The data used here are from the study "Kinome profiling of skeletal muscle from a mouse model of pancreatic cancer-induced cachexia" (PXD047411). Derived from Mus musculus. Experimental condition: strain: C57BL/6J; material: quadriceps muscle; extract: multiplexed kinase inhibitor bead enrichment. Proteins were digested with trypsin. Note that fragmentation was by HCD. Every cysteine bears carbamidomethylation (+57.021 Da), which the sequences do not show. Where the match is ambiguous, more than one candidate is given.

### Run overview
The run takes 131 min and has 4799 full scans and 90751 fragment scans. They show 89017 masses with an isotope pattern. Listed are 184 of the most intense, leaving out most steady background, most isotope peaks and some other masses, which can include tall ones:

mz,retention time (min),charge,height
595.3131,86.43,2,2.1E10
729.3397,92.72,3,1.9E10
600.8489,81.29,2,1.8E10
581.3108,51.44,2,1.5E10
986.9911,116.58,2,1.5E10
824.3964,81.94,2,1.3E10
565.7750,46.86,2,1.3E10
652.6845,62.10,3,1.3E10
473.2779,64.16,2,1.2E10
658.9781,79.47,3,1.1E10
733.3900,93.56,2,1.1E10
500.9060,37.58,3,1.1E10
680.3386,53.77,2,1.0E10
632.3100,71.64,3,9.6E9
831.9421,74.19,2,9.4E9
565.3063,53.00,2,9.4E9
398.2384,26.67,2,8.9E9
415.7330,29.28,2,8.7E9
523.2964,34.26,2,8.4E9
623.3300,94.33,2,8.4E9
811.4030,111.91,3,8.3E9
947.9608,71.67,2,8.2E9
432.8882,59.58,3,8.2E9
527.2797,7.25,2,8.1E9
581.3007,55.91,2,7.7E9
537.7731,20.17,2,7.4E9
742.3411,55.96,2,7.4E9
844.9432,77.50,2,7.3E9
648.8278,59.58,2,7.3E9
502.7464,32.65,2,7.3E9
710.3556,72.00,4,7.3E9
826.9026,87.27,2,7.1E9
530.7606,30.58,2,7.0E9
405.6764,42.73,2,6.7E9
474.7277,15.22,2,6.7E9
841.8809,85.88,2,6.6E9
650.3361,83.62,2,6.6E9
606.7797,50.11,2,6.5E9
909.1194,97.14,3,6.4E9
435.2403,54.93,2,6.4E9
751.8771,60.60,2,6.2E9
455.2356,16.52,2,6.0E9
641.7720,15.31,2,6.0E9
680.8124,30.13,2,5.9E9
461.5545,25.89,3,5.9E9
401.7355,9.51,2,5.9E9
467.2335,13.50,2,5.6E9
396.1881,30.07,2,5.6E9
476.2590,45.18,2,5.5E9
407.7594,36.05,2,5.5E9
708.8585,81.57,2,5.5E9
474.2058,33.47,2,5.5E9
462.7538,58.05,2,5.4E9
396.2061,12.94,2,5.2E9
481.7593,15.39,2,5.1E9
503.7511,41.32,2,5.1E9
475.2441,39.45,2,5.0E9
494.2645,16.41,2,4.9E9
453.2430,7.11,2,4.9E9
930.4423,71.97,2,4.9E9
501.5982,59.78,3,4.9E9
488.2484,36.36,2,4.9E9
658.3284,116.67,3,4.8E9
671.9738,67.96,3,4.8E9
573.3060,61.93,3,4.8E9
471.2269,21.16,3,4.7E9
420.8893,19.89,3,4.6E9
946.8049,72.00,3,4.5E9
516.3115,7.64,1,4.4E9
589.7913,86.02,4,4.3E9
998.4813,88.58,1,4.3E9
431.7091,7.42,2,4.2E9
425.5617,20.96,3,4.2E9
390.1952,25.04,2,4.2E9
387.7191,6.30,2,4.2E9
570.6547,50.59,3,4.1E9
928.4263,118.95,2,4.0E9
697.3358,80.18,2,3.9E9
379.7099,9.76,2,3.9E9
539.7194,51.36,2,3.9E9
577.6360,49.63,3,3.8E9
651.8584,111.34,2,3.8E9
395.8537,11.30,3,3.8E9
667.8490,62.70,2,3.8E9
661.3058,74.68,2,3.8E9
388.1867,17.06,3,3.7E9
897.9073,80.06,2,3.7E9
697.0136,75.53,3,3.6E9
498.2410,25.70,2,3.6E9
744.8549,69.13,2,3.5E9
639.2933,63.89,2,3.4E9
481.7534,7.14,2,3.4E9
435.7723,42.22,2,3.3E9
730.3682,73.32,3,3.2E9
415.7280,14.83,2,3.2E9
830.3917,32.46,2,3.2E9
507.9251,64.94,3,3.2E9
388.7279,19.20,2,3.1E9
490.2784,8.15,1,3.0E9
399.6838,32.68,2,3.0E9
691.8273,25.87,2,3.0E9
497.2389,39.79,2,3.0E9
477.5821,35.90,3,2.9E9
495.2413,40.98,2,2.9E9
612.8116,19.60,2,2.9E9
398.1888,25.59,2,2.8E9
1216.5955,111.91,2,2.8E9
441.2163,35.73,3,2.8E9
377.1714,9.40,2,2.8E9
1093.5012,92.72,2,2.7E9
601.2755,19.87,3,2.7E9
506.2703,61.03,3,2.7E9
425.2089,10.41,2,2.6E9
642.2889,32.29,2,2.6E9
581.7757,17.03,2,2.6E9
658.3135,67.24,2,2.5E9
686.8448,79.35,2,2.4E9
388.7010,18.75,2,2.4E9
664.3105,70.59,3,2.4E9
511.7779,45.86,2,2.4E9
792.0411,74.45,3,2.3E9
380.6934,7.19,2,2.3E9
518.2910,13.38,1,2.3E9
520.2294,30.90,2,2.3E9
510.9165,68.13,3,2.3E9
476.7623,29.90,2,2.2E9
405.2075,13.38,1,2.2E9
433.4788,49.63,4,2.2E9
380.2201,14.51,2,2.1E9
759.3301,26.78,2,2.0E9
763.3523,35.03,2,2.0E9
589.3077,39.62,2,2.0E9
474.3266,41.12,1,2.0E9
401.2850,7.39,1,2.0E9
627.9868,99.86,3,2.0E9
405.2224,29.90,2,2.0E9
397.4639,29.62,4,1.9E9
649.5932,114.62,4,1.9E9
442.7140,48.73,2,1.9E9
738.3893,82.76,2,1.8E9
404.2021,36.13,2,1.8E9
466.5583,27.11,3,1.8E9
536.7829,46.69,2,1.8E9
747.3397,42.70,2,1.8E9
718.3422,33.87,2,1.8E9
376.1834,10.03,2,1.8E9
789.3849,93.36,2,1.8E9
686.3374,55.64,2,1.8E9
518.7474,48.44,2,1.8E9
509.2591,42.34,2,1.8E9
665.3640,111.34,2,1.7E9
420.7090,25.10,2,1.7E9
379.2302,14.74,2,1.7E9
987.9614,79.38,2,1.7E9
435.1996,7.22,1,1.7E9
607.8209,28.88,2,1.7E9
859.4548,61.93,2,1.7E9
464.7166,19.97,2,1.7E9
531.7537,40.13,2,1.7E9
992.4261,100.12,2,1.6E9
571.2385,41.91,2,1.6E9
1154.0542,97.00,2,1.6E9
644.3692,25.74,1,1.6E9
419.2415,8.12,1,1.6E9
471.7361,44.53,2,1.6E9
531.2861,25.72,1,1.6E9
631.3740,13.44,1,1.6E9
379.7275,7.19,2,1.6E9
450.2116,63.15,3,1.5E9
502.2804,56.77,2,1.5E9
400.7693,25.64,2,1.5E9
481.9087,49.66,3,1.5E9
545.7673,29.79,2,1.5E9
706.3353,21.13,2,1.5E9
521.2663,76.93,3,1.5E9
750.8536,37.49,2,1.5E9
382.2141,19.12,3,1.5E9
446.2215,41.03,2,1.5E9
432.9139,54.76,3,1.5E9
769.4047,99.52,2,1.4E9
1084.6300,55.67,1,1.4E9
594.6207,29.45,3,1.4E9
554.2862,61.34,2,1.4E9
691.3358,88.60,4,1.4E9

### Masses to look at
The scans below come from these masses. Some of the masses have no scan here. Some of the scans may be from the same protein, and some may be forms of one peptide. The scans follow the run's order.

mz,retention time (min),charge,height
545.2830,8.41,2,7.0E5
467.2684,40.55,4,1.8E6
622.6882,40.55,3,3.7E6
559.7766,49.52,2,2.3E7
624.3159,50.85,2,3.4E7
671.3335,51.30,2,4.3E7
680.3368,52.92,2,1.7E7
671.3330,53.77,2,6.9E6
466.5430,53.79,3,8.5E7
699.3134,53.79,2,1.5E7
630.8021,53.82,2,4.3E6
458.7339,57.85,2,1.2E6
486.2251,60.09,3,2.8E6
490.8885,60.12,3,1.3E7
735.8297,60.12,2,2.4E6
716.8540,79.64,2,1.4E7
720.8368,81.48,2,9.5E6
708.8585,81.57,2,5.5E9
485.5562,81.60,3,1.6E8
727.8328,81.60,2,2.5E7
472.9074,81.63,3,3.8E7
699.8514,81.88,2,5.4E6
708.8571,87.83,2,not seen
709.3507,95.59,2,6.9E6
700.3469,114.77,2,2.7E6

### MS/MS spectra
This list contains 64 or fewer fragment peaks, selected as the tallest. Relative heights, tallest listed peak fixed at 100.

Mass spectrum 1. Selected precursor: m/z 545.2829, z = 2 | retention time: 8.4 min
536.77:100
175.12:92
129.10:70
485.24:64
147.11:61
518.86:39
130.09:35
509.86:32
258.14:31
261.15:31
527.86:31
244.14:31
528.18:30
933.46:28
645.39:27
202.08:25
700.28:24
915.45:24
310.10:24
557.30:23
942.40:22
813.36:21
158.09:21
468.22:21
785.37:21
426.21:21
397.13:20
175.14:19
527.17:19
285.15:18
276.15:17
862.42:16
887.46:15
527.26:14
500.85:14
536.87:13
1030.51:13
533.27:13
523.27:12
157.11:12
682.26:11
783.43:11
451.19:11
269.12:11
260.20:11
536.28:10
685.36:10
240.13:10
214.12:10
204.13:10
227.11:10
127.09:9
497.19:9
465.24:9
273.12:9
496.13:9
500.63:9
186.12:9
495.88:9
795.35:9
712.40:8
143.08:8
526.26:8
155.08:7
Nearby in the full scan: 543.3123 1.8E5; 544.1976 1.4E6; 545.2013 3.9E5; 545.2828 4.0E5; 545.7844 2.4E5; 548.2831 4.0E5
Proposed peptides:
1. RASLEQTER - 98%
From: Myosin-4 (Myh4, Q5SX39)
Peak annotations: 157.11 (y1-H2O), 158.09 (y1-NH3), 175.12 (y1), 533.27 (y4), 536.28 (precursor-H2O(2+)), 536.77 (precursor-NH3(2+)), 557.30 (b5), 685.36 (b6), 862.42 (y7), 887.46 (a8), 915.45 (b8), 933.46 (y8)

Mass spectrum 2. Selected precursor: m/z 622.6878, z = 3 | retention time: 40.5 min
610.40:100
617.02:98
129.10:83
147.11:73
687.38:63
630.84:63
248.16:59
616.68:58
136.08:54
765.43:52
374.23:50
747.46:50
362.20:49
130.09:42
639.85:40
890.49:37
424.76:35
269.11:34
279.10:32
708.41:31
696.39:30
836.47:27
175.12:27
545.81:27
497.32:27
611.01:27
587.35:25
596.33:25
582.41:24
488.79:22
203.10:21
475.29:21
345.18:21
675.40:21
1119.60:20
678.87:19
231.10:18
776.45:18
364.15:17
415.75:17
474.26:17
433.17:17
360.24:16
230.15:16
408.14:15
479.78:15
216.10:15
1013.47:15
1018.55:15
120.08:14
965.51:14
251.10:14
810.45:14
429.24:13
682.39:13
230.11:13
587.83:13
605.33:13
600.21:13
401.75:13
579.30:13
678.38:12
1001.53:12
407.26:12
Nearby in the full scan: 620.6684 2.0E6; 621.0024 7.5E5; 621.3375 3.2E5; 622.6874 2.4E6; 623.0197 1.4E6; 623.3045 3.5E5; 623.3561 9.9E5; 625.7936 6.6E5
Proposed peptides:
1. RVQLLHTQNTSLINTK - 99%
From: Myosin-4 (Myh4, Q5SX39) (or a close relative)
Peak annotations: 120.08 (b2-NH3(2+)), 129.10 (y1-H2O), 130.09 (y1-NH3), 147.11 (y1), 216.10 (int. NT), 230.11 (int. TQ), 230.15 (y2-H2O), 248.16 (y2), 345.18 (y3-NH3), 362.20 (y3), 374.23 (b6(2+)), 415.75 (b7-H2O(2+)), 424.76 (b7(2+)), 475.29 (y4), 479.78 (b8-H2O(2+)), 488.79 (b8(2+)), 497.32 (b4), 545.81 (b9(2+)), 582.41 (a5), 596.33 (b10(2+)), 610.40 (b5), 616.68 (precursor-H2O(3+)), 617.02 (precursor-NH3(3+)), 630.84 (b11-H2O(2+)), 639.85 (b11(2+)), 675.40 (y6), 687.38 (b12-H2O(2+)), 696.39 (b12(2+)), 747.46 (b6), 776.45 (y7), 890.49 (y8), 1001.53 (y9-NH3), 1018.55 (y9), 1119.60 (y10)

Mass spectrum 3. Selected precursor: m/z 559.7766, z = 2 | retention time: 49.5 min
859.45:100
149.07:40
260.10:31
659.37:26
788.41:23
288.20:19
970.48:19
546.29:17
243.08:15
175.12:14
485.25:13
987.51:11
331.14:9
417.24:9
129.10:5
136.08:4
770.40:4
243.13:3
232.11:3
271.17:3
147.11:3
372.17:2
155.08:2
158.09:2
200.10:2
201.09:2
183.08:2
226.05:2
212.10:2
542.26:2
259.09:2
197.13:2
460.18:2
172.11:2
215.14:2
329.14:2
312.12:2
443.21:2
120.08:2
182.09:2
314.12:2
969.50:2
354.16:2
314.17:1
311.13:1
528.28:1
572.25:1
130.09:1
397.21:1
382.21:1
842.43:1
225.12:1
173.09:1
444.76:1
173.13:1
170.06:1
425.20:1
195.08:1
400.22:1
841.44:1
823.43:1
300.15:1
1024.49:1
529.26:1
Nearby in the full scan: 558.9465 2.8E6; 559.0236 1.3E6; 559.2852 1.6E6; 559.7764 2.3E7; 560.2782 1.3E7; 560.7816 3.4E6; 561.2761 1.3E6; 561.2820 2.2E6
Proposed peptides:
1. MQAEIEELR - 99%
From: Myosin-4 (Myh4, Q5SX39)
Peak annotations: 158.09 (y1-NH3), 172.11 (int. QA-CO), 173.09 (int. AE-CO), 175.12 (y1), 183.08 (int. AE-H2O), 200.10 (int. QA), 201.09 (int. AE), 215.14 (int. EI-CO), 225.12 (int. EI-H2O), 232.11 (a2), 243.08 (b2-NH3), 243.13 (int. EI), 259.09 (int. EE), 260.10 (b2), 271.17 (y2-NH3), 288.20 (y2), 311.13 (int. QAE-H2O), 314.12 (b3-NH3), 314.17 (int. AEI), 329.14 (int. QAE), 331.14 (b3), 354.16 (int. EIE-H2O), 372.17 (int. EIE), 400.22 (y3-NH3), 417.24 (y3), 443.21 (int. AEIE), 460.18 (b4), 485.25 (y8-H2O(2+)), 528.28 (y4-H2O), 529.26 (y4-NH3), 546.29 (y4), 659.37 (y5), 770.40 (y6-H2O), 788.41 (y6), 841.44 (y7-H2O), 842.43 (y7-NH3), 859.45 (y7), 969.50 (y8-H2O), 970.48 (y8-NH3), 987.51 (y8)

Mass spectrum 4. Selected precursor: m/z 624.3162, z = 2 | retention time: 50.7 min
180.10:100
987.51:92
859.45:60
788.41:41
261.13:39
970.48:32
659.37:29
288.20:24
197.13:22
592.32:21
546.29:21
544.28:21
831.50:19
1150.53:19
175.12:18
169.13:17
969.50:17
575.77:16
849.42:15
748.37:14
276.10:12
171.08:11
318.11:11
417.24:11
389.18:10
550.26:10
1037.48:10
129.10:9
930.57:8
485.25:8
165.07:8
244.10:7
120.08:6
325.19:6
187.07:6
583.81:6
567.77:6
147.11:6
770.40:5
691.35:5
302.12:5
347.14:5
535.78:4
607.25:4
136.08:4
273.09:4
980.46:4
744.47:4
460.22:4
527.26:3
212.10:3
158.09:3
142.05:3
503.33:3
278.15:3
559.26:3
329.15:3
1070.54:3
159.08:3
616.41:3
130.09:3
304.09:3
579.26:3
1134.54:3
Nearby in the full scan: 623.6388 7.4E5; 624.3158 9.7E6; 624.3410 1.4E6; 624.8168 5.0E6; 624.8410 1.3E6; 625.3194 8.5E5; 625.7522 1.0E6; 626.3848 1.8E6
Against scan 3, the neutral mass is about 129.08 Da heavier. Recurring here: scan 3's y1, y2, y3, y4, y5, y6, y7 and y8. Shifted by that mass: scan 3's b2 to 389.18 (b3 here), b3 to 460.22 (b4 here).
Proposed peptides:
1. LM(ox)QAEIEELR - 99%
From: Myosin-4 (Myh4, Q5SX39)
Peak annotations: 158.09 (y1-NH3), 175.12 (y1), 197.13 (b2-CH4SO), 261.13 (b2), 276.10 (int. M(ox)Q), 288.20 (y2), 325.19 (b3-CH4SO), 329.15 (int. QAE), 347.14 (int. M(ox)QA), 389.18 (b3), 417.24 (y3), 460.22 (b4), 485.25 (y8-H2O(2+)), 535.78 (y9-CH4SO(2+)), 546.29 (y4), 559.26 (y9-NH3(2+)), 567.77 (y9(2+)), 592.32 (precursor-CH4SO(2+)), 659.37 (y5), 770.40 (y6-H2O), 788.41 (y6), 859.45 (y7), 969.50 (y8-H2O), 970.48 (y8-NH3), 987.51 (y8), 1070.54 (y9-CH4SO), 1134.54 (y9)

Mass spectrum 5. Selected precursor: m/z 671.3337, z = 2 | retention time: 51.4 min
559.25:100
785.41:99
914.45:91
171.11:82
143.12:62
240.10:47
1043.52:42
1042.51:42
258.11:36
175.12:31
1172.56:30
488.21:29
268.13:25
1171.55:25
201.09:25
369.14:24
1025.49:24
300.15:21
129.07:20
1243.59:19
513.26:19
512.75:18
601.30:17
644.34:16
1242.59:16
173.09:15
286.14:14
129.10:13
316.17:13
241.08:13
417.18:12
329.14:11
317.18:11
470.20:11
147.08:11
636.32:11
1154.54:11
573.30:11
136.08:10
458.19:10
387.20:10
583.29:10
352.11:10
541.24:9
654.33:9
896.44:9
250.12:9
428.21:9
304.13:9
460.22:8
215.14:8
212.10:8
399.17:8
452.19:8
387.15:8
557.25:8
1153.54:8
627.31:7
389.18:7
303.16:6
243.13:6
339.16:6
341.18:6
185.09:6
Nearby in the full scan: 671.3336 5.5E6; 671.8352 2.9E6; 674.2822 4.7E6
Proposed peptides:
1. VAEQELLD(-h2o)ASER - 50%
2. VAEQELLDAS(-h2o)ER - 20%
3. VAEQELLDASE(-h2o)R - 15%
From: Myosin-4 (Myh4, Q5SX39)
Peak annotations, taking the likeliest candidate: 143.12 (a2), 171.11 (b2), 173.09 (int. AE-CO), 175.12 (y1), 201.09 (int. AE), 215.14 (int. EL-CO), 240.10 (int. EQ-H2O), 243.13 (int. EL), 258.11 (int. EQ), 300.15 (b3), 329.14 (int. AEQ), 369.14 (int. EQE-H2O), 387.15 (int. EQE), 428.21 (b4), 458.19 (int. AEQE), 512.75 (y9-H2O(2+)), 513.26 (y9-H2O(2+) M+1), 541.24 (y5-H2O), 557.25 (b5), 559.25 (y5), 785.41 (y7), 896.44 (y8-H2O), 914.45 (y8), 1025.49 (y9-NH3), 1042.51 (y9), 1043.52 (y9 M+1), 1153.54 (y10-H2O), 1154.54 (y10-H2O M+1), 1171.55 (y10), 1172.56 (y10 M+1), 1242.59 (y11), 1243.59 (y11 M+1)

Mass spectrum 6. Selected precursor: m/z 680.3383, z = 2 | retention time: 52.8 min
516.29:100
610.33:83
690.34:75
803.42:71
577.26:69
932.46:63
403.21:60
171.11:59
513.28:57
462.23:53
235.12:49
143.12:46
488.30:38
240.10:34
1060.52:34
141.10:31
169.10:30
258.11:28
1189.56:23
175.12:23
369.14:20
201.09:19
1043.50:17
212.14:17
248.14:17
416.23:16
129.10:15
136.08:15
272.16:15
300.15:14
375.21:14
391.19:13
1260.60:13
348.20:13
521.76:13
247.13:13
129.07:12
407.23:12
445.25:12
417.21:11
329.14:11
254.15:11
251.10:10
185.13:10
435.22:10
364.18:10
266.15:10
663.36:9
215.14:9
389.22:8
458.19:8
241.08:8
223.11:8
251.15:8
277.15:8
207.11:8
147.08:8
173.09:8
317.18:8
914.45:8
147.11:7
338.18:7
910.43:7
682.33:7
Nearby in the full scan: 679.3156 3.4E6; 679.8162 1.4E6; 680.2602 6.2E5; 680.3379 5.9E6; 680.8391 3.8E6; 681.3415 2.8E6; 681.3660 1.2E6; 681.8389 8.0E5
Proposed peptides:
1. VAEQELLDASER - 99%
From: Myosin-4 (Myh4, Q5SX39)
Peak annotations: 143.12 (a2), 171.11 (b2), 173.09 (int. AE-CO), 175.12 (y1), 201.09 (int. AE), 240.10 (int. EQ-H2O), 258.11 (int. EQ), 272.16 (a3), 300.15 (b3), 329.14 (int. AEQ), 391.19 (y3), 458.19 (int. AEQE), 462.23 (y4), 521.76 (y9-H2O(2+)), 577.26 (y5), 690.34 (y6), 803.42 (y7), 914.45 (y8-H2O), 932.46 (y8), 1043.50 (y9-NH3), 1060.52 (y9), 1189.56 (y10), 1260.60 (y11)

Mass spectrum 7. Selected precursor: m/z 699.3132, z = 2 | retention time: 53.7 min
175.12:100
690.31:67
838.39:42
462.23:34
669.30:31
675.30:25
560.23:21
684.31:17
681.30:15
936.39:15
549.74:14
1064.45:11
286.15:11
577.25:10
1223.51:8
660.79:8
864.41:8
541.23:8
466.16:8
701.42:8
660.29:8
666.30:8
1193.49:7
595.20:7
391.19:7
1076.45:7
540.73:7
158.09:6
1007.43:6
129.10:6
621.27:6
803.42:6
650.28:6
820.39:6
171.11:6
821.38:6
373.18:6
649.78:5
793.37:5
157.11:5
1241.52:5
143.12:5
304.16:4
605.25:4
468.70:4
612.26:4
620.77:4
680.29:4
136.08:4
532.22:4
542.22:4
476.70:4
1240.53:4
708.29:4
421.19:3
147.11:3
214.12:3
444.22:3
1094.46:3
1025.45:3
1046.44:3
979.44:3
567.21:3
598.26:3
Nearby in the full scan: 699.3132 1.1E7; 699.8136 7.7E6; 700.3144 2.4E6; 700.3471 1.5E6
Relative to scan 6, this peptide measures about 37.95 Da heavier. The peaks in common include that scan's b2, y1, y3, y4, y5 and y7.
Proposed peptides:
1. VAEQELLDASER plus a calcium ion in place of two protons (+37.947 Da), site not determined - 90%
From: Myosin-4 (Myh4, Q5SX39)
Peak annotations: 143.12 (a2), 157.11 (y1-H2O), 158.09 (y1-NH3), 171.11 (b2), 175.12 (y1), 286.15 (y2-H2O), 304.16 (y2), 373.18 (y3-H2O), 391.19 (y3), 444.22 (y4-H2O), 462.23 (y4), 476.70 (y8-H2O(2+)), 540.73 (y9-H2O(2+)), 541.23 (y9-NH3(2+)), 549.74 (y9(2+)), 560.23 (y5-NH3), 567.21 (a5), 577.25 (y5), 595.20 (b5), 605.25 (y10-H2O(2+)), 649.78 (y11(2+)), 650.28 (y11(2+) M+1), 680.29 (a6), 690.31 (precursor-H2O(2+)), 708.29 (b6), 793.37 (a7), 803.42 (y7), 821.38 (b7), 936.39 (b8), 979.44 (a9), 1007.43 (b9), 1076.45 (b10-H2O), 1094.46 (b10), 1223.51 (b11)

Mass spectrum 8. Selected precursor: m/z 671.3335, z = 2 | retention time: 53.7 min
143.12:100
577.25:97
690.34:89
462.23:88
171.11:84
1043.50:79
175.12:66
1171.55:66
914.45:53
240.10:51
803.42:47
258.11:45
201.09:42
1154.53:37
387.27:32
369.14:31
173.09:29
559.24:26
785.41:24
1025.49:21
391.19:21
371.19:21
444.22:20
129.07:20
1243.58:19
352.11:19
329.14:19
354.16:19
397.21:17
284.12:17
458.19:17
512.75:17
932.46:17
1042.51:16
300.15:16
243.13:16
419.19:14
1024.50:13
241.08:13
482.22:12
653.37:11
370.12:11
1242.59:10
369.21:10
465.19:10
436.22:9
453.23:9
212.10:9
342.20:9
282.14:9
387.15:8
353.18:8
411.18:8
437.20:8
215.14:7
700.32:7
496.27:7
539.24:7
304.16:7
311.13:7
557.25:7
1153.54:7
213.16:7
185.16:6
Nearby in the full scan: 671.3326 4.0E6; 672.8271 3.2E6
Compared with scan 6, the neutral mass is about 18.01 Da lighter. Shared peaks include that scan's b2, b3, y1, y3, y4, y5, y6 and y7. Shifted by that mass: that scan's y8 to 914.45, y9 to 1042.51, y10 to 1171.55, y11 to 1242.59.
Proposed peptides:
1. VAEQE(-h2o)LLDASER - 85%
From: Myosin-4 (Myh4, Q5SX39)
Peak annotations: 143.12 (a2), 171.11 (b2), 173.09 (int. AE-CO), 175.12 (y1), 201.09 (int. AE), 212.10 (int. QE(-h2o)-CO), 240.10 (int. QE(-h2o)), 258.11 (int. EQ), 282.14 (b3-H2O), 300.15 (b3), 304.16 (y2), 311.13 (int. AEQ-H2O), 329.14 (int. AEQ), 342.20 (int. LLD), 353.18 (int. QE(-h2o)L), 369.14 (int. EQE(-h2o)), 391.19 (y3), 411.18 (b4-NH3), 444.22 (y4-H2O), 453.23 (int. E(-h2o)LLD), 462.23 (y4), 482.22 (int. EQE(-h2o)L), 512.75 (y9-H2O(2+)), 539.24 (b5), 559.24 (y5-H2O), 577.25 (y5), 690.34 (y6), 785.41 (y7-H2O), 803.42 (y7), 914.45 (y8), 1024.50 (y9-H2O), 1025.49 (y9-NH3), 1042.51 (y9), 1153.54 (y10-H2O), 1154.53 (y10-NH3), 1171.55 (y10), 1242.59 (y11)

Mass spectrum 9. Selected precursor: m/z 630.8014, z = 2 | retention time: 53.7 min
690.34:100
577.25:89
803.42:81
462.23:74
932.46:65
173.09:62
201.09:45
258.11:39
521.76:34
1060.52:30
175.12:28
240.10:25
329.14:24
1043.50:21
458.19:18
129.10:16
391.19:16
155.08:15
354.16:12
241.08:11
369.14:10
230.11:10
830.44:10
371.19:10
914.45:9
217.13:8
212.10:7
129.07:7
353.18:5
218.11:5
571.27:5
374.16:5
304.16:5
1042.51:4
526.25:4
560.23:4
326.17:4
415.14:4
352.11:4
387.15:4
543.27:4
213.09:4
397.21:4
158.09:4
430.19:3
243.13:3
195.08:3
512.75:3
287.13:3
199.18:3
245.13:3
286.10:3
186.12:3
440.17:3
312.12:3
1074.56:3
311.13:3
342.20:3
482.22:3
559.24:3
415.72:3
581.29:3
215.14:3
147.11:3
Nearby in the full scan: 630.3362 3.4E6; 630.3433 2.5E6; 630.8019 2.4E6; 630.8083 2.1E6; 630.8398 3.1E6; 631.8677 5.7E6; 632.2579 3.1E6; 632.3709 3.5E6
Relative to scan 6, this peptide measures about 99.07 Da lighter. Shared peaks include that scan's y1, y3, y4, y5, y6, y7, y8 and y9. Shifted by that mass: that scan's b3 to 201.09 (b2 here).
Proposed peptides:
1. AEQELLDASER - 99%
From: Myosin-4 (Myh4, Q5SX39) (or a close relative)
Peak annotations: 158.09 (y1-NH3), 173.09 (a2), 175.12 (y1), 201.09 (b2), 215.14 (int. EL-CO), 230.11 (int. EQ-CO), 240.10 (int. EQ-H2O), 243.13 (int. EL), 258.11 (int. EQ), 287.13 (y2-NH3), 304.16 (y2), 311.13 (b3-H2O), 312.12 (b3-NH3), 329.14 (b3), 342.20 (int. LLD), 353.18 (int. QEL-H2O), 369.14 (int. EQE-H2O), 371.19 (int. QEL), 374.16 (y3-NH3), 387.15 (int. EQE), 391.19 (y3), 430.19 (a4), 440.17 (b4-H2O), 458.19 (b4), 462.23 (y4), 521.76 (y9-H2O(2+)), 543.27 (a5), 559.24 (y5-H2O), 560.23 (y5-NH3), 571.27 (b5), 577.25 (y5), 690.34 (y6), 803.42 (y7), 914.45 (y8-H2O), 932.46 (y8), 1042.51 (y9-H2O), 1043.50 (y9-NH3), 1060.52 (y9)

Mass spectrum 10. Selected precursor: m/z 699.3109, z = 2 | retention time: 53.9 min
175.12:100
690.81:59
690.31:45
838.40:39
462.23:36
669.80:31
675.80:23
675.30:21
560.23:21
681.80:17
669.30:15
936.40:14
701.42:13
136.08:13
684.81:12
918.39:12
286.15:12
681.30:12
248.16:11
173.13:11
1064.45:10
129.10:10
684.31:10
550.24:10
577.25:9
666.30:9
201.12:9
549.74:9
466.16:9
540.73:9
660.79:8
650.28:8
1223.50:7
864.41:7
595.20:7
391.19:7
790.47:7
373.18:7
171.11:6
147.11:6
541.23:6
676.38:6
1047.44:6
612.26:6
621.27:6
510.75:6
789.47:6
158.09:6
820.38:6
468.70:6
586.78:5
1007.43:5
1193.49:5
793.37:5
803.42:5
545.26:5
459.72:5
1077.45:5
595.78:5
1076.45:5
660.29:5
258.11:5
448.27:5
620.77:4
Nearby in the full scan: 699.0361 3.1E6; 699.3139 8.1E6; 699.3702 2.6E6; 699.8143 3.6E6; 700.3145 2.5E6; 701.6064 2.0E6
Same precursor as scan 7 and at about the same time. A modification may sit on another residue here, which would move the fragments between the two sites. The peaks in common include that scan's b5, b8, b9, b11, y1, y3, y4 and y7.
Proposed peptides:
1. VAEQELLDASER + a calcium ion in place of two protons (+37.947 Da) (site open) - 90%
From: Myosin-4 (Myh4, Q5SX39)
Peak annotations: 158.09 (y1-NH3), 171.11 (b2), 175.12 (y1), 258.11 (int. QE), 286.15 (y2-H2O), 373.18 (y3-H2O), 391.19 (y3), 462.23 (y4), 466.16 (b4), 560.23 (y5-NH3), 595.20 (b5), 690.31 (precursor-H2O(2+)), 690.81 (precursor-H2O(2+) M+1), 803.42 (y7), 918.39 (b8-H2O), 936.40 (b8), 1007.43 (b9), 1076.45 (b10-H2O), 1077.45 (b10-H2O M+1), 1223.50 (b11)

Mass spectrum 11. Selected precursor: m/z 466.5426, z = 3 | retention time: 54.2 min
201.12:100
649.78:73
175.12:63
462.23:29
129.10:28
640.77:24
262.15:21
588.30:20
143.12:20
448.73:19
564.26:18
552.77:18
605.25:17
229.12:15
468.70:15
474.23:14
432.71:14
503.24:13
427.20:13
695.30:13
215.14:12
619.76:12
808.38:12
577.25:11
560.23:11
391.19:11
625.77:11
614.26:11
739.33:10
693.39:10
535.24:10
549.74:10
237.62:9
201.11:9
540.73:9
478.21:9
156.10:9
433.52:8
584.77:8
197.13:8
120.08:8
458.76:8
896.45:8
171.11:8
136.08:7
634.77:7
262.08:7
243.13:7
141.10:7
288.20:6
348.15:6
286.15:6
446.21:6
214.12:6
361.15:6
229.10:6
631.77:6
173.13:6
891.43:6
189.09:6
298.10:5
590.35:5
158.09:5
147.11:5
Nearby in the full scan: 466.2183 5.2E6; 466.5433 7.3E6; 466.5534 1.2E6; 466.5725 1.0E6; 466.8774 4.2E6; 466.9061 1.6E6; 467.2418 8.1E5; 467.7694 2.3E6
The same neutral mass as scan 10, at another charge and at about the same time. A modification may sit on another residue here, which would move the fragments between the two sites. Shared peaks include scan 10's b2, y1, y3 and y4.
Proposed peptides:
1. VAEQELLDASER with a calcium ion in place of two protons (+37.947 Da); the site is not settled - 90%
From: Myosin-4 (Myh4, Q5SX39)
Peak annotations: 143.12 (a2), 158.09 (y1-NH3), 171.11 (b2), 175.12 (y1), 286.15 (y2-H2O), 391.19 (y3), 433.52 (y11(3+)), 462.23 (y4), 549.74 (y9(2+)), 560.23 (y5-NH3), 577.25 (y5), 605.25 (y10-H2O(2+)), 614.26 (y10(2+)), 640.77 (y11-H2O(2+)), 649.78 (y11(2+))

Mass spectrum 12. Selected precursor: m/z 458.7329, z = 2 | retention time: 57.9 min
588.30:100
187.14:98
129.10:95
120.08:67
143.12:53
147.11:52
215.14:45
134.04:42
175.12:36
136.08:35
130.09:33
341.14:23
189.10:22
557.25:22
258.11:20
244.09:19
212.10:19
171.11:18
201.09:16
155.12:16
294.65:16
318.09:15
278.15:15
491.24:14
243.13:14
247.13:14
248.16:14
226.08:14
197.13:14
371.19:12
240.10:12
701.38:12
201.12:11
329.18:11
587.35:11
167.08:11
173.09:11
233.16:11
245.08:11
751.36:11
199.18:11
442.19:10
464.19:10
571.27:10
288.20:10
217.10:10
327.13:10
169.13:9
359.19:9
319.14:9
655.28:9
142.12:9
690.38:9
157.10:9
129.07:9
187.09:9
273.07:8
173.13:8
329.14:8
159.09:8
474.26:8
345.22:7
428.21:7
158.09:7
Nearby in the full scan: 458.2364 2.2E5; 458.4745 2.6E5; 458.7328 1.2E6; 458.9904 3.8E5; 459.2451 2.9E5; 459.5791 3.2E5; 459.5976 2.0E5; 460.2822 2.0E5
Against scan 6, the neutral mass is about 443.21 Da lighter. Shared peaks include scan 6's b2. Shifted by that mass: scan 6's y5 to 134.04 (y1 here), y6 to 247.13 (y2 here).
Proposed peptides:
1. VAEQELLD - 70%
From: Myosin-4 (Myh4, Q5SX39), if the peptide is right
Peak annotations: 134.04 (y1), 143.12 (a2), 171.11 (b2), 247.13 (y2), 428.21 (b4), 557.25 (b5)

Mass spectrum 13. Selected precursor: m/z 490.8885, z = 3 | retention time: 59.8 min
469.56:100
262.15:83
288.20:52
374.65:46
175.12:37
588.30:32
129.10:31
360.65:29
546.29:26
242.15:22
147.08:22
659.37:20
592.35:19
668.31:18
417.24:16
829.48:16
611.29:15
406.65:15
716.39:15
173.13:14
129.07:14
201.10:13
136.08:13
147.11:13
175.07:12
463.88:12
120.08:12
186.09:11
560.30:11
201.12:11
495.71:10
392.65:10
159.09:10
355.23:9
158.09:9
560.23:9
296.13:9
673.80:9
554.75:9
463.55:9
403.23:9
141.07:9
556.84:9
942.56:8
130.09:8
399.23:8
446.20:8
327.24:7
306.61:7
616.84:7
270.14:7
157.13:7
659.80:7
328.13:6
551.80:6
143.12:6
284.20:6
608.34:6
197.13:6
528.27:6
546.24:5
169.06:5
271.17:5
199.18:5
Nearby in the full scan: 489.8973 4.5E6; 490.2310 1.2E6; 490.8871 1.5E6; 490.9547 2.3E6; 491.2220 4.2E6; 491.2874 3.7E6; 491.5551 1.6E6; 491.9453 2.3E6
Against scan 4, this peptide measures about 223.03 Da heavier. Recurring here: that scan's y1, y2, y3, y4 and y5.
Proposed peptides:
1. ANLM(ox)QAEIEELR and a calcium ion in place of two protons (+37.947 Da), position not fixed by the fragments - 90%
From: Myosin-4 (Myh4, Q5SX39)
Peak annotations: 158.09 (a2), 169.06 (b2-NH3), 175.12 (y1), 186.09 (b2), 271.17 (a3), 288.20 (y2), 399.23 (y3-H2O), 417.24 (y3), 469.56 (precursor-CH4SO(3+)), 528.27 (y4-H2O), 546.29 (y4), 659.37 (y5)

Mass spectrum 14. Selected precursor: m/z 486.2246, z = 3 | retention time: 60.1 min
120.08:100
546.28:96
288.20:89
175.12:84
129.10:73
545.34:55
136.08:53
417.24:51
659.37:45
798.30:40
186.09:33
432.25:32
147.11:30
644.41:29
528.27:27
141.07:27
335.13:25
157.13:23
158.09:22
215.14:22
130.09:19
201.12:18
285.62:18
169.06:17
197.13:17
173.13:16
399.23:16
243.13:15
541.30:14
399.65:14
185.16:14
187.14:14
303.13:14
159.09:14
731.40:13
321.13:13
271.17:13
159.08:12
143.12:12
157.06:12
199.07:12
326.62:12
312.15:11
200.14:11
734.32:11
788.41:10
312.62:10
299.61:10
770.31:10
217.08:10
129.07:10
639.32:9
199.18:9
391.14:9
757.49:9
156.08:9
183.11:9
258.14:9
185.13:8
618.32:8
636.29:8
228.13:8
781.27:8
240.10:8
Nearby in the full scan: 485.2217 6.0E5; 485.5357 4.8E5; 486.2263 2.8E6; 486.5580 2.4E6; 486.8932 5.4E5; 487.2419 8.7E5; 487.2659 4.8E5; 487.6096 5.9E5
Against scan 13, the neutral mass is about 13.99 Da lighter. The peaks in common include scan 13's b2, y1, y2, y3, y4 and y5.
Proposed peptides:
1. ANLM(ox)QAEIEELR and an aluminium ion in place of three protons (+23.958 Da), position not fixed by the fragments - 90%
From: Myosin-4 (Myh4, Q5SX39)
Peak annotations: 158.09 (a2), 169.06 (b2-NH3), 175.12 (y1), 186.09 (b2), 271.17 (a3), 288.20 (y2), 399.23 (y3-H2O), 417.24 (y3), 528.27 (y4-H2O), 546.28 (y4), 636.29 (y10(2+)), 659.37 (y5), 770.31 (a7), 781.27 (b7-NH3), 798.30 (b7)

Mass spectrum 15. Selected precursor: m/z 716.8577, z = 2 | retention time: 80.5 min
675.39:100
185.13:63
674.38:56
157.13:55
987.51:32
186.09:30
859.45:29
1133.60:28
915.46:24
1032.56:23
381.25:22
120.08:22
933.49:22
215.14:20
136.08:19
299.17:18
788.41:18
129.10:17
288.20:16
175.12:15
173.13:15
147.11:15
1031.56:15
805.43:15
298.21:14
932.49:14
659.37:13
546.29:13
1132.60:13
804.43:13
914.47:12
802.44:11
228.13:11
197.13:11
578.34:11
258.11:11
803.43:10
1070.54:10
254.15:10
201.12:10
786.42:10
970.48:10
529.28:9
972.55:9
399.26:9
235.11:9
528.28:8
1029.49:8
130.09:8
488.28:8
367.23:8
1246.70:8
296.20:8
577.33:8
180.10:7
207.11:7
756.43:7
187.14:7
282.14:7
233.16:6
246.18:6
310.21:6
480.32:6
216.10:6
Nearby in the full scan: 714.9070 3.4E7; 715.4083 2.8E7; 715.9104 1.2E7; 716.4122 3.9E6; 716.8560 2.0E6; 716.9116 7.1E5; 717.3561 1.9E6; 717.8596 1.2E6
Relative to scan 14, this peptide measures about 23.95 Da lighter. The peaks in common include scan 14's b2, y1, y2, y4 and y5.
Proposed peptides:
1. ANLM(ox)QAEIEELR - 99%
From: Myosin-4 (Myh4, Q5SX39)
Peak annotations: 175.12 (y1), 186.09 (b2), 282.14 (b3-NH3), 288.20 (y2), 299.17 (b3), 528.28 (y4-H2O), 546.29 (y4), 659.37 (y5), 788.41 (y6), 859.45 (y7), 970.48 (y8-NH3), 987.51 (y8), 1070.54 (y9-CH4SO)

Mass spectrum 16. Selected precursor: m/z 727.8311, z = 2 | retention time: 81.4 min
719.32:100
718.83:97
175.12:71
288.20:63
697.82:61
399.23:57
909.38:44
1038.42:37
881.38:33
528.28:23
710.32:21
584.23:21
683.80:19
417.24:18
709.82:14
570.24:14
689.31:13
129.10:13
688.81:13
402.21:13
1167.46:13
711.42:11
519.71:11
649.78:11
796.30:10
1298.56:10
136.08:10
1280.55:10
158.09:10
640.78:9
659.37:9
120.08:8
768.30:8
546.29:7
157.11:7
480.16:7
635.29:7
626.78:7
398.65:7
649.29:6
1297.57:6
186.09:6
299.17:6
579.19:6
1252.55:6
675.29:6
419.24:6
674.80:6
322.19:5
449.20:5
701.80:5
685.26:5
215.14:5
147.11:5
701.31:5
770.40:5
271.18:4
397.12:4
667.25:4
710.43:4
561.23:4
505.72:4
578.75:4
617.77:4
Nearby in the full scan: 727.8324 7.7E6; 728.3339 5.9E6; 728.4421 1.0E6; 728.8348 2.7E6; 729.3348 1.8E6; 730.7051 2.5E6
Compared with scan 13, the neutral mass is about 16.00 Da lighter. Shared peaks include scan 13's b2, y1, y2, y3, y4 and y5.
Proposed peptides:
1. ANLMQAEIEELR and a calcium ion in place of two protons (+37.947 Da), position not fixed by the fragments - 90%
From: Myosin-4 (Myh4, Q5SX39)
Peak annotations: 157.11 (y1-H2O), 158.09 (a2), 175.12 (y1), 186.09 (b2), 271.18 (a3), 288.20 (y2), 299.17 (b3), 399.23 (y3-H2O), 417.24 (y3), 449.20 (y7(2+)), 528.28 (y4-H2O), 546.29 (y4), 570.24 (y9-NH3(2+)), 578.75 (y9(2+)), 626.78 (y10-NH3(2+)), 635.29 (y10(2+)), 659.37 (y5), 683.80 (y11-NH3(2+)), 718.83 (precursor-H2O(2+)), 719.32 (precursor-NH3(2+)), 768.30 (a7), 796.30 (b7), 881.38 (a8), 909.38 (b8), 1038.42 (b9), 1167.46 (b10), 1252.55 (y10-NH3), 1280.55 (b11)

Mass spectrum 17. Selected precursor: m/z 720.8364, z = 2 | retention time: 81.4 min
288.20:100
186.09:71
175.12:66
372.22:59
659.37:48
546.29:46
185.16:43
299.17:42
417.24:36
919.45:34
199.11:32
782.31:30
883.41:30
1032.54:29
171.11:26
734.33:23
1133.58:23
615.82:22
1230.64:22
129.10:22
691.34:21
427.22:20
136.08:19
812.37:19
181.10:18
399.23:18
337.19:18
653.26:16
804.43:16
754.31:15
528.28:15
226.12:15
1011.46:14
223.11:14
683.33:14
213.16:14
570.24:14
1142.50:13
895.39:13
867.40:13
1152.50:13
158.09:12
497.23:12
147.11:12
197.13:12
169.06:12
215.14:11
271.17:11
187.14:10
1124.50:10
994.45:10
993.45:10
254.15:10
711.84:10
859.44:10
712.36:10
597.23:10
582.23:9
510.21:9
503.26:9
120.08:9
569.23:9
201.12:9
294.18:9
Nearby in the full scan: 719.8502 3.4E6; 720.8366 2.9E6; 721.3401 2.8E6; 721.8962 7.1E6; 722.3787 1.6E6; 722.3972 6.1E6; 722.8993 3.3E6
Compared with scan 14, the neutral mass is about 15.99 Da lighter. The peaks in common include scan 14's b2, y1, y2, y3, y4 and y5. Moved by the same mass: scan 14's b7 to 782.31.
Proposed peptides:
1. ANLMQAEIEELR and an aluminium ion in place of three protons (+23.958 Da), position not fixed by the fragments - 90%
From: Myosin-4 (Myh4, Q5SX39)
Peak annotations: 158.09 (a2), 169.06 (b2-NH3), 175.12 (y1), 186.09 (b2), 271.17 (a3), 288.20 (y2), 299.17 (b3), 399.23 (y3-H2O), 417.24 (y3), 497.23 (y8-H2O(2+)), 528.28 (y4-H2O), 546.29 (y4), 659.37 (y5), 711.84 (precursor-H2O(2+)), 754.31 (a7), 782.31 (b7), 812.37 (y6), 867.40 (a8), 883.41 (y7), 895.39 (b8), 993.45 (y8-H2O), 1011.46 (y8), 1124.50 (y9-H2O), 1142.50 (y9)

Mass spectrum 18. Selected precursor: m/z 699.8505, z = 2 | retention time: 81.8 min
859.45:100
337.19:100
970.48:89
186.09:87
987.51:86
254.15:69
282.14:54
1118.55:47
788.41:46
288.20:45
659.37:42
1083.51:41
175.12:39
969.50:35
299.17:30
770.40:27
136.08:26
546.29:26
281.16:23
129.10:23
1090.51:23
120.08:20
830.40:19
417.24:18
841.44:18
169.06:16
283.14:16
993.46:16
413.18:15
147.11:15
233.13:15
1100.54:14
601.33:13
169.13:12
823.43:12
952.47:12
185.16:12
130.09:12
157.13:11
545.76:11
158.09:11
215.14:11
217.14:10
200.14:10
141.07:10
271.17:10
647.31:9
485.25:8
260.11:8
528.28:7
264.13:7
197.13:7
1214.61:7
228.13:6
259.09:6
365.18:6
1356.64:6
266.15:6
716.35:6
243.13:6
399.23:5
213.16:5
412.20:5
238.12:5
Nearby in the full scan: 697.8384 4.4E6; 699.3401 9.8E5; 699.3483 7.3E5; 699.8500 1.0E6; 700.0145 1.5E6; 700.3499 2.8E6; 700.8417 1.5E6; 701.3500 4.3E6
Proposed peptides: none found

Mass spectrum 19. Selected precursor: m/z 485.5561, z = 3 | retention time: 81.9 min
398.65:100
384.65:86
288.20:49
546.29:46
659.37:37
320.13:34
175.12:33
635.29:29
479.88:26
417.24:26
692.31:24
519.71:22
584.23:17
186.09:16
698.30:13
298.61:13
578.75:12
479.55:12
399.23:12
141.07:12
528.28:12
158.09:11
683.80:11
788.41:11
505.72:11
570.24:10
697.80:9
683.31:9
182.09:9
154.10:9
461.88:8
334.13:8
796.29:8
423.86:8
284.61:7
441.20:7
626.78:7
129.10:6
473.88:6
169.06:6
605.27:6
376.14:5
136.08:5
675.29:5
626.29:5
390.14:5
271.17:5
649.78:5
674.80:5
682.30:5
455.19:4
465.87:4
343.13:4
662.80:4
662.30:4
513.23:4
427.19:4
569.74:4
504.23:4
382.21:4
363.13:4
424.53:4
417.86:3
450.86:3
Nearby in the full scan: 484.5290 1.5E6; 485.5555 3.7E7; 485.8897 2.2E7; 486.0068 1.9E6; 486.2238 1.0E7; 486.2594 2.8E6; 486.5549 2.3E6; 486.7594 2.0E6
The same neutral mass as scan 16, at another charge. The peaks in common include that scan's b7, y1, y2, y3, y4, y5, y9(2+) and y10(2+).
Proposed peptides:
1. ANLMQAEIEELR, carrying a calcium ion in place of two protons (+37.947 Da) at an undetermined site - 90%
From: Myosin-4 (Myh4, Q5SX39)
Peak annotations: 158.09 (a2), 169.06 (b2-NH3), 175.12 (y1), 186.09 (b2), 271.17 (a3), 288.20 (y2), 399.23 (y3-H2O), 417.24 (y3), 423.86 (y10(3+)), 461.88 (y11(3+)), 479.55 (precursor-H2O(3+)), 479.88 (precursor-NH3(3+)), 504.23 (y8-H2O(2+)), 513.23 (y8(2+)), 528.28 (y4-H2O), 546.29 (y4), 569.74 (y9-H2O(2+)), 570.24 (y9-NH3(2+)), 578.75 (y9(2+)), 626.29 (y10-H2O(2+)), 626.78 (y10-NH3(2+)), 635.29 (y10(2+)), 659.37 (y5), 683.31 (y11-H2O(2+)), 683.80 (y11-NH3(2+)), 692.31 (y11(2+)), 796.29 (b7)

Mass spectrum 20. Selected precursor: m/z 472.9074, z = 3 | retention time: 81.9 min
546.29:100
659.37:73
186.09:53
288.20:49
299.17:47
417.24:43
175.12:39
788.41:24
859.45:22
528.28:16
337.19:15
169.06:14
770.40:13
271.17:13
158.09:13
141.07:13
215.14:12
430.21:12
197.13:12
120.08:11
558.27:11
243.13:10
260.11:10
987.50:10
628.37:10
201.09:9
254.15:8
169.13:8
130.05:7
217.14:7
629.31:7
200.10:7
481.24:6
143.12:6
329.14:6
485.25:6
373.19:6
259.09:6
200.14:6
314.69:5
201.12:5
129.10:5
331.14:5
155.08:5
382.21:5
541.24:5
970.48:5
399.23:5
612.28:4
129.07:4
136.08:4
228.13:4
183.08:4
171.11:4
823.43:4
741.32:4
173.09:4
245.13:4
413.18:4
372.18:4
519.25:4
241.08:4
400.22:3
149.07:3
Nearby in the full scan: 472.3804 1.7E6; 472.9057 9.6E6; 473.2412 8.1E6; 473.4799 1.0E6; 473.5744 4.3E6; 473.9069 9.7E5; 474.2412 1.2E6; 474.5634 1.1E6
Relative to scan 15, the neutral mass is about 16.00 Da lighter. Shared peaks include scan 15's b3, y1, y2, y4, y5, y6, y7 and y8.
Proposed peptides:
1. ANLMQAEIEELR - 99%
From: Myosin-4 (Myh4, Q5SX39)
Peak annotations: 158.09 (a2), 169.06 (b2-NH3), 173.09 (int. AE-CO), 175.12 (y1), 183.08 (int. AE-H2O), 186.09 (b2), 200.10 (int. QA), 200.14 (int. NL-CO), 201.09 (int. AE), 215.14 (int. EI-CO), 217.14 (int. LM-CO), 228.13 (int. NL), 241.08 (int. EE-H2O), 243.13 (int. EI), 245.13 (int. LM), 259.09 (int. EE), 260.11 (int. MQ), 271.17 (a3), 288.20 (y2), 299.17 (b3), 329.14 (int. QAE), 331.14 (int. MQA), 372.18 (int. EIE), 373.19 (int. LMQ), 399.23 (y3-H2O), 400.22 (y3-NH3), 413.18 (b4-NH3), 417.24 (y3), 430.21 (b4), 485.25 (y8-H2O(2+)), 528.28 (y4-H2O), 541.24 (b5-NH3), 546.29 (y4), 558.27 (b5), 612.28 (b6-NH3), 629.31 (b6), 659.37 (y5), 741.32 (b7-NH3), 770.40 (y6-H2O), 788.41 (y6), 859.45 (y7), 970.48 (y8-NH3), 987.50 (y8)

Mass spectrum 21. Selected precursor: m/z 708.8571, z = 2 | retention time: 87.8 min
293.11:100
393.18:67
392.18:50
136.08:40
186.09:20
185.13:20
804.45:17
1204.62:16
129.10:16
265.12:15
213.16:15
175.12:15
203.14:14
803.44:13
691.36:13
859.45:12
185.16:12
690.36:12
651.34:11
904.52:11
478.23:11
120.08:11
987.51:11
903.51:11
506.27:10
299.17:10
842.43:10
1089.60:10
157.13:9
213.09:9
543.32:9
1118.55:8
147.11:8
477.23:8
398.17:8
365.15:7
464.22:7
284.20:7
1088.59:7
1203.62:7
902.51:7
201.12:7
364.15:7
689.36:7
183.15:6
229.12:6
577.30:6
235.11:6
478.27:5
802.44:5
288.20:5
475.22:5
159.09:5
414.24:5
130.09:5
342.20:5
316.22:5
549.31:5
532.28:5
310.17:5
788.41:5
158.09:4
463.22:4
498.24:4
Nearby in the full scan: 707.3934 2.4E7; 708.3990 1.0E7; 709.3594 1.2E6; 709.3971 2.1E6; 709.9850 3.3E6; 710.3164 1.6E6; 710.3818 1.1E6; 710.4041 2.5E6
Same neutral mass as scan 20, in a different charge state, but 6 min later. Shared peaks include that scan's b2, b3, y1, y2, y6, y7 and y8.
Proposed peptides:
1. ANLMQAEIEELR - 90%
From: Myosin-4 (Myh4, Q5SX39)
Peak annotations: 158.09 (a2), 175.12 (y1), 186.09 (b2), 288.20 (y2), 299.17 (b3), 788.41 (y6), 859.45 (y7), 987.51 (y8), 1118.55 (y9)

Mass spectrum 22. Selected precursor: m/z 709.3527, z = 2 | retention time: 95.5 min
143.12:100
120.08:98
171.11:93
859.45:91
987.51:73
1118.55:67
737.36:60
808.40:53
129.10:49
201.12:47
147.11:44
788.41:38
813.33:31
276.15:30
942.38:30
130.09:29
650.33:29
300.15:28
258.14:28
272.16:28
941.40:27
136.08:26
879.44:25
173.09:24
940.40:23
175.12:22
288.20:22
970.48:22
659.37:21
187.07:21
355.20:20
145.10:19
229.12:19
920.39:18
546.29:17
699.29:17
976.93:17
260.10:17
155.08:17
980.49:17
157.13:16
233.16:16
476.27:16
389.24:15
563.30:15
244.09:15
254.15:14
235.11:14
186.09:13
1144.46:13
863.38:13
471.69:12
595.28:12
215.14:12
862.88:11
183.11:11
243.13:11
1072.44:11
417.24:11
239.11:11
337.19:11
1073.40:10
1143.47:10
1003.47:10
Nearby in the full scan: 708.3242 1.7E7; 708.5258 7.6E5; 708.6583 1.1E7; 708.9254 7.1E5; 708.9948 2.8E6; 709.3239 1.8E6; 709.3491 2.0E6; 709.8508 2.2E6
Relative to scan 20, this peptide measures about 0.99 Da heavier. The peaks in common include scan 20's y1, y2, y3, y4, y5, y6, y7 and y8. Moved by the same mass: scan 20's b2 to 187.07, b3 to 300.15.
Proposed peptides:
1. AN(deam)LMQAEIEELR - 98%
From: Myosin-4 (Myh4, Q5SX39)
Peak annotations: 175.12 (y1), 187.07 (b2), 272.16 (a3), 288.20 (y2), 300.15 (b3), 417.24 (y3), 546.29 (y4), 659.37 (y5), 788.41 (y6), 859.45 (y7), 970.48 (y8-NH3), 987.51 (y8), 1118.55 (y9)

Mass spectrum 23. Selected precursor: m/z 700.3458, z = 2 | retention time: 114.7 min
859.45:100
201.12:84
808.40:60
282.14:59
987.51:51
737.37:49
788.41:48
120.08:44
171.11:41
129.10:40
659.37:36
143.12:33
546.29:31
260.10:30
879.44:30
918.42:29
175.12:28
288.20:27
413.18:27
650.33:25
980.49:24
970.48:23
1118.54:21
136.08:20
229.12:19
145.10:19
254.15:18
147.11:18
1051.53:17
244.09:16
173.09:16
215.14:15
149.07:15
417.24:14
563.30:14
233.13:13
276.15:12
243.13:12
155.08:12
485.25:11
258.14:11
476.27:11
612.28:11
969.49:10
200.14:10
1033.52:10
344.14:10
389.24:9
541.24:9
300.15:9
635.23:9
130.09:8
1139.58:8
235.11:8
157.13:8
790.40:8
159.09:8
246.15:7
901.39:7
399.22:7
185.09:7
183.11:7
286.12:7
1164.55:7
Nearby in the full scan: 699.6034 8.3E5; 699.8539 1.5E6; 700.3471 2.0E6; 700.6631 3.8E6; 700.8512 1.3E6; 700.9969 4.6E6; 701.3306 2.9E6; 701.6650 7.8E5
Compared with scan 21, this peptide measures about 17.02 Da lighter. Recurring here: that scan's y1, y2, y6, y7, y8 and y9. Shifted by that mass: scan 21's b3 to 282.14.
Proposed peptides:
1. AN(-nh3)LMQAEIEELR - 70%
From: Myosin-4 (Myh4, Q5SX39), if the peptide is right
Peak annotations: 175.12 (y1), 254.15 (a3), 282.14 (b3), 288.20 (y2), 413.18 (b4), 417.24 (y3), 485.25 (y8-H2O(2+)), 541.24 (b5), 546.29 (y4), 612.28 (b6), 659.37 (y5), 788.41 (y6), 859.45 (y7), 969.49 (y8-H2O), 970.48 (y8-NH3), 987.51 (y8), 1118.54 (y9)

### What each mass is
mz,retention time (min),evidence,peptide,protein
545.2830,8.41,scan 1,RASLEQTER,Myh4
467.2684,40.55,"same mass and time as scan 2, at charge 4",RVQLLHTQNTSLINTK,Myh4 (or a close relative)
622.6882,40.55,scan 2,RVQLLHTQNTSLINTK,Myh4 (or a close relative)
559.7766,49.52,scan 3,MQAEIEELR,Myh4
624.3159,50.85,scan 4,LM(ox)QAEIEELR,Myh4
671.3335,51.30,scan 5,VAEQELLD(-h2o)ASER (site uncertain),Myh4
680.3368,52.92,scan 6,VAEQELLDASER,Myh4
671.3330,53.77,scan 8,VAEQE(-h2o)LLDASER,Myh4
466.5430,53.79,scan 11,"VAEQELLDASER plus a calcium ion in place of two protons (+37.947 Da), site not determined",Myh4
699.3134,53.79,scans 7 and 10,VAEQELLDASER + a calcium ion in place of two protons (+37.947 Da) (site open),Myh4
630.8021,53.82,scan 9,AEQELLDASER,Myh4 (or a close relative)
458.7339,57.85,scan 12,VAEQELLD (uncertain),"Myh4, if the peptide is right"
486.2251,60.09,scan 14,"ANLM(ox)QAEIEELR and an aluminium ion in place of three protons (+23.958 Da), position not fixed by the fragments",Myh4
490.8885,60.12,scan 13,ANLM(ox)QAEIEELR with a calcium ion in place of two protons (+37.947 Da) (unlocalised),Myh4
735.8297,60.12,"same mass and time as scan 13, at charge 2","ANLM(ox)QAEIEELR and a calcium ion in place of two protons (+37.947 Da), position not fixed by the fragments",Myh4
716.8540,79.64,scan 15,ANLM(ox)QAEIEELR,Myh4
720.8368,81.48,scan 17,"ANLMQAEIEELR and an aluminium ion in place of three protons (+23.958 Da), position not fixed by the fragments",Myh4
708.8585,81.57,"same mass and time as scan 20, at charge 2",ANLMQAEIEELR,Myh4
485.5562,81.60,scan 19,ANLMQAEIEELR with a calcium ion in place of two protons (+37.947 Da) (unlocalised),Myh4
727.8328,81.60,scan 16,"ANLMQAEIEELR and a calcium ion in place of two protons (+37.947 Da), position not fixed by the fragments",Myh4
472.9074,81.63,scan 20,ANLMQAEIEELR,Myh4
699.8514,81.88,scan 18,not assigned,-
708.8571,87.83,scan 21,ANLMQAEIEELR,Myh4
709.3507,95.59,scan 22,AN(deam)LMQAEIEELR,Myh4
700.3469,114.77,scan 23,AN(-nh3)LMQAEIEELR (uncertain),"Myh4, if the peptide is right"

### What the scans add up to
- Scans 1, 2, 3, 4, 5, 6, 7, 8, 9, 10, 11, 13, 14, 15, 16, 17, 19, 20, 21 and 22: 7 peptides of Myosin-4 (Myh4, Q5SX39). These scans cover residues 1682-1701 and 1705-1731 of its 1939 residues. 2 of the peptides could also come from a close relative. Scans 12 and 23 may belong here too.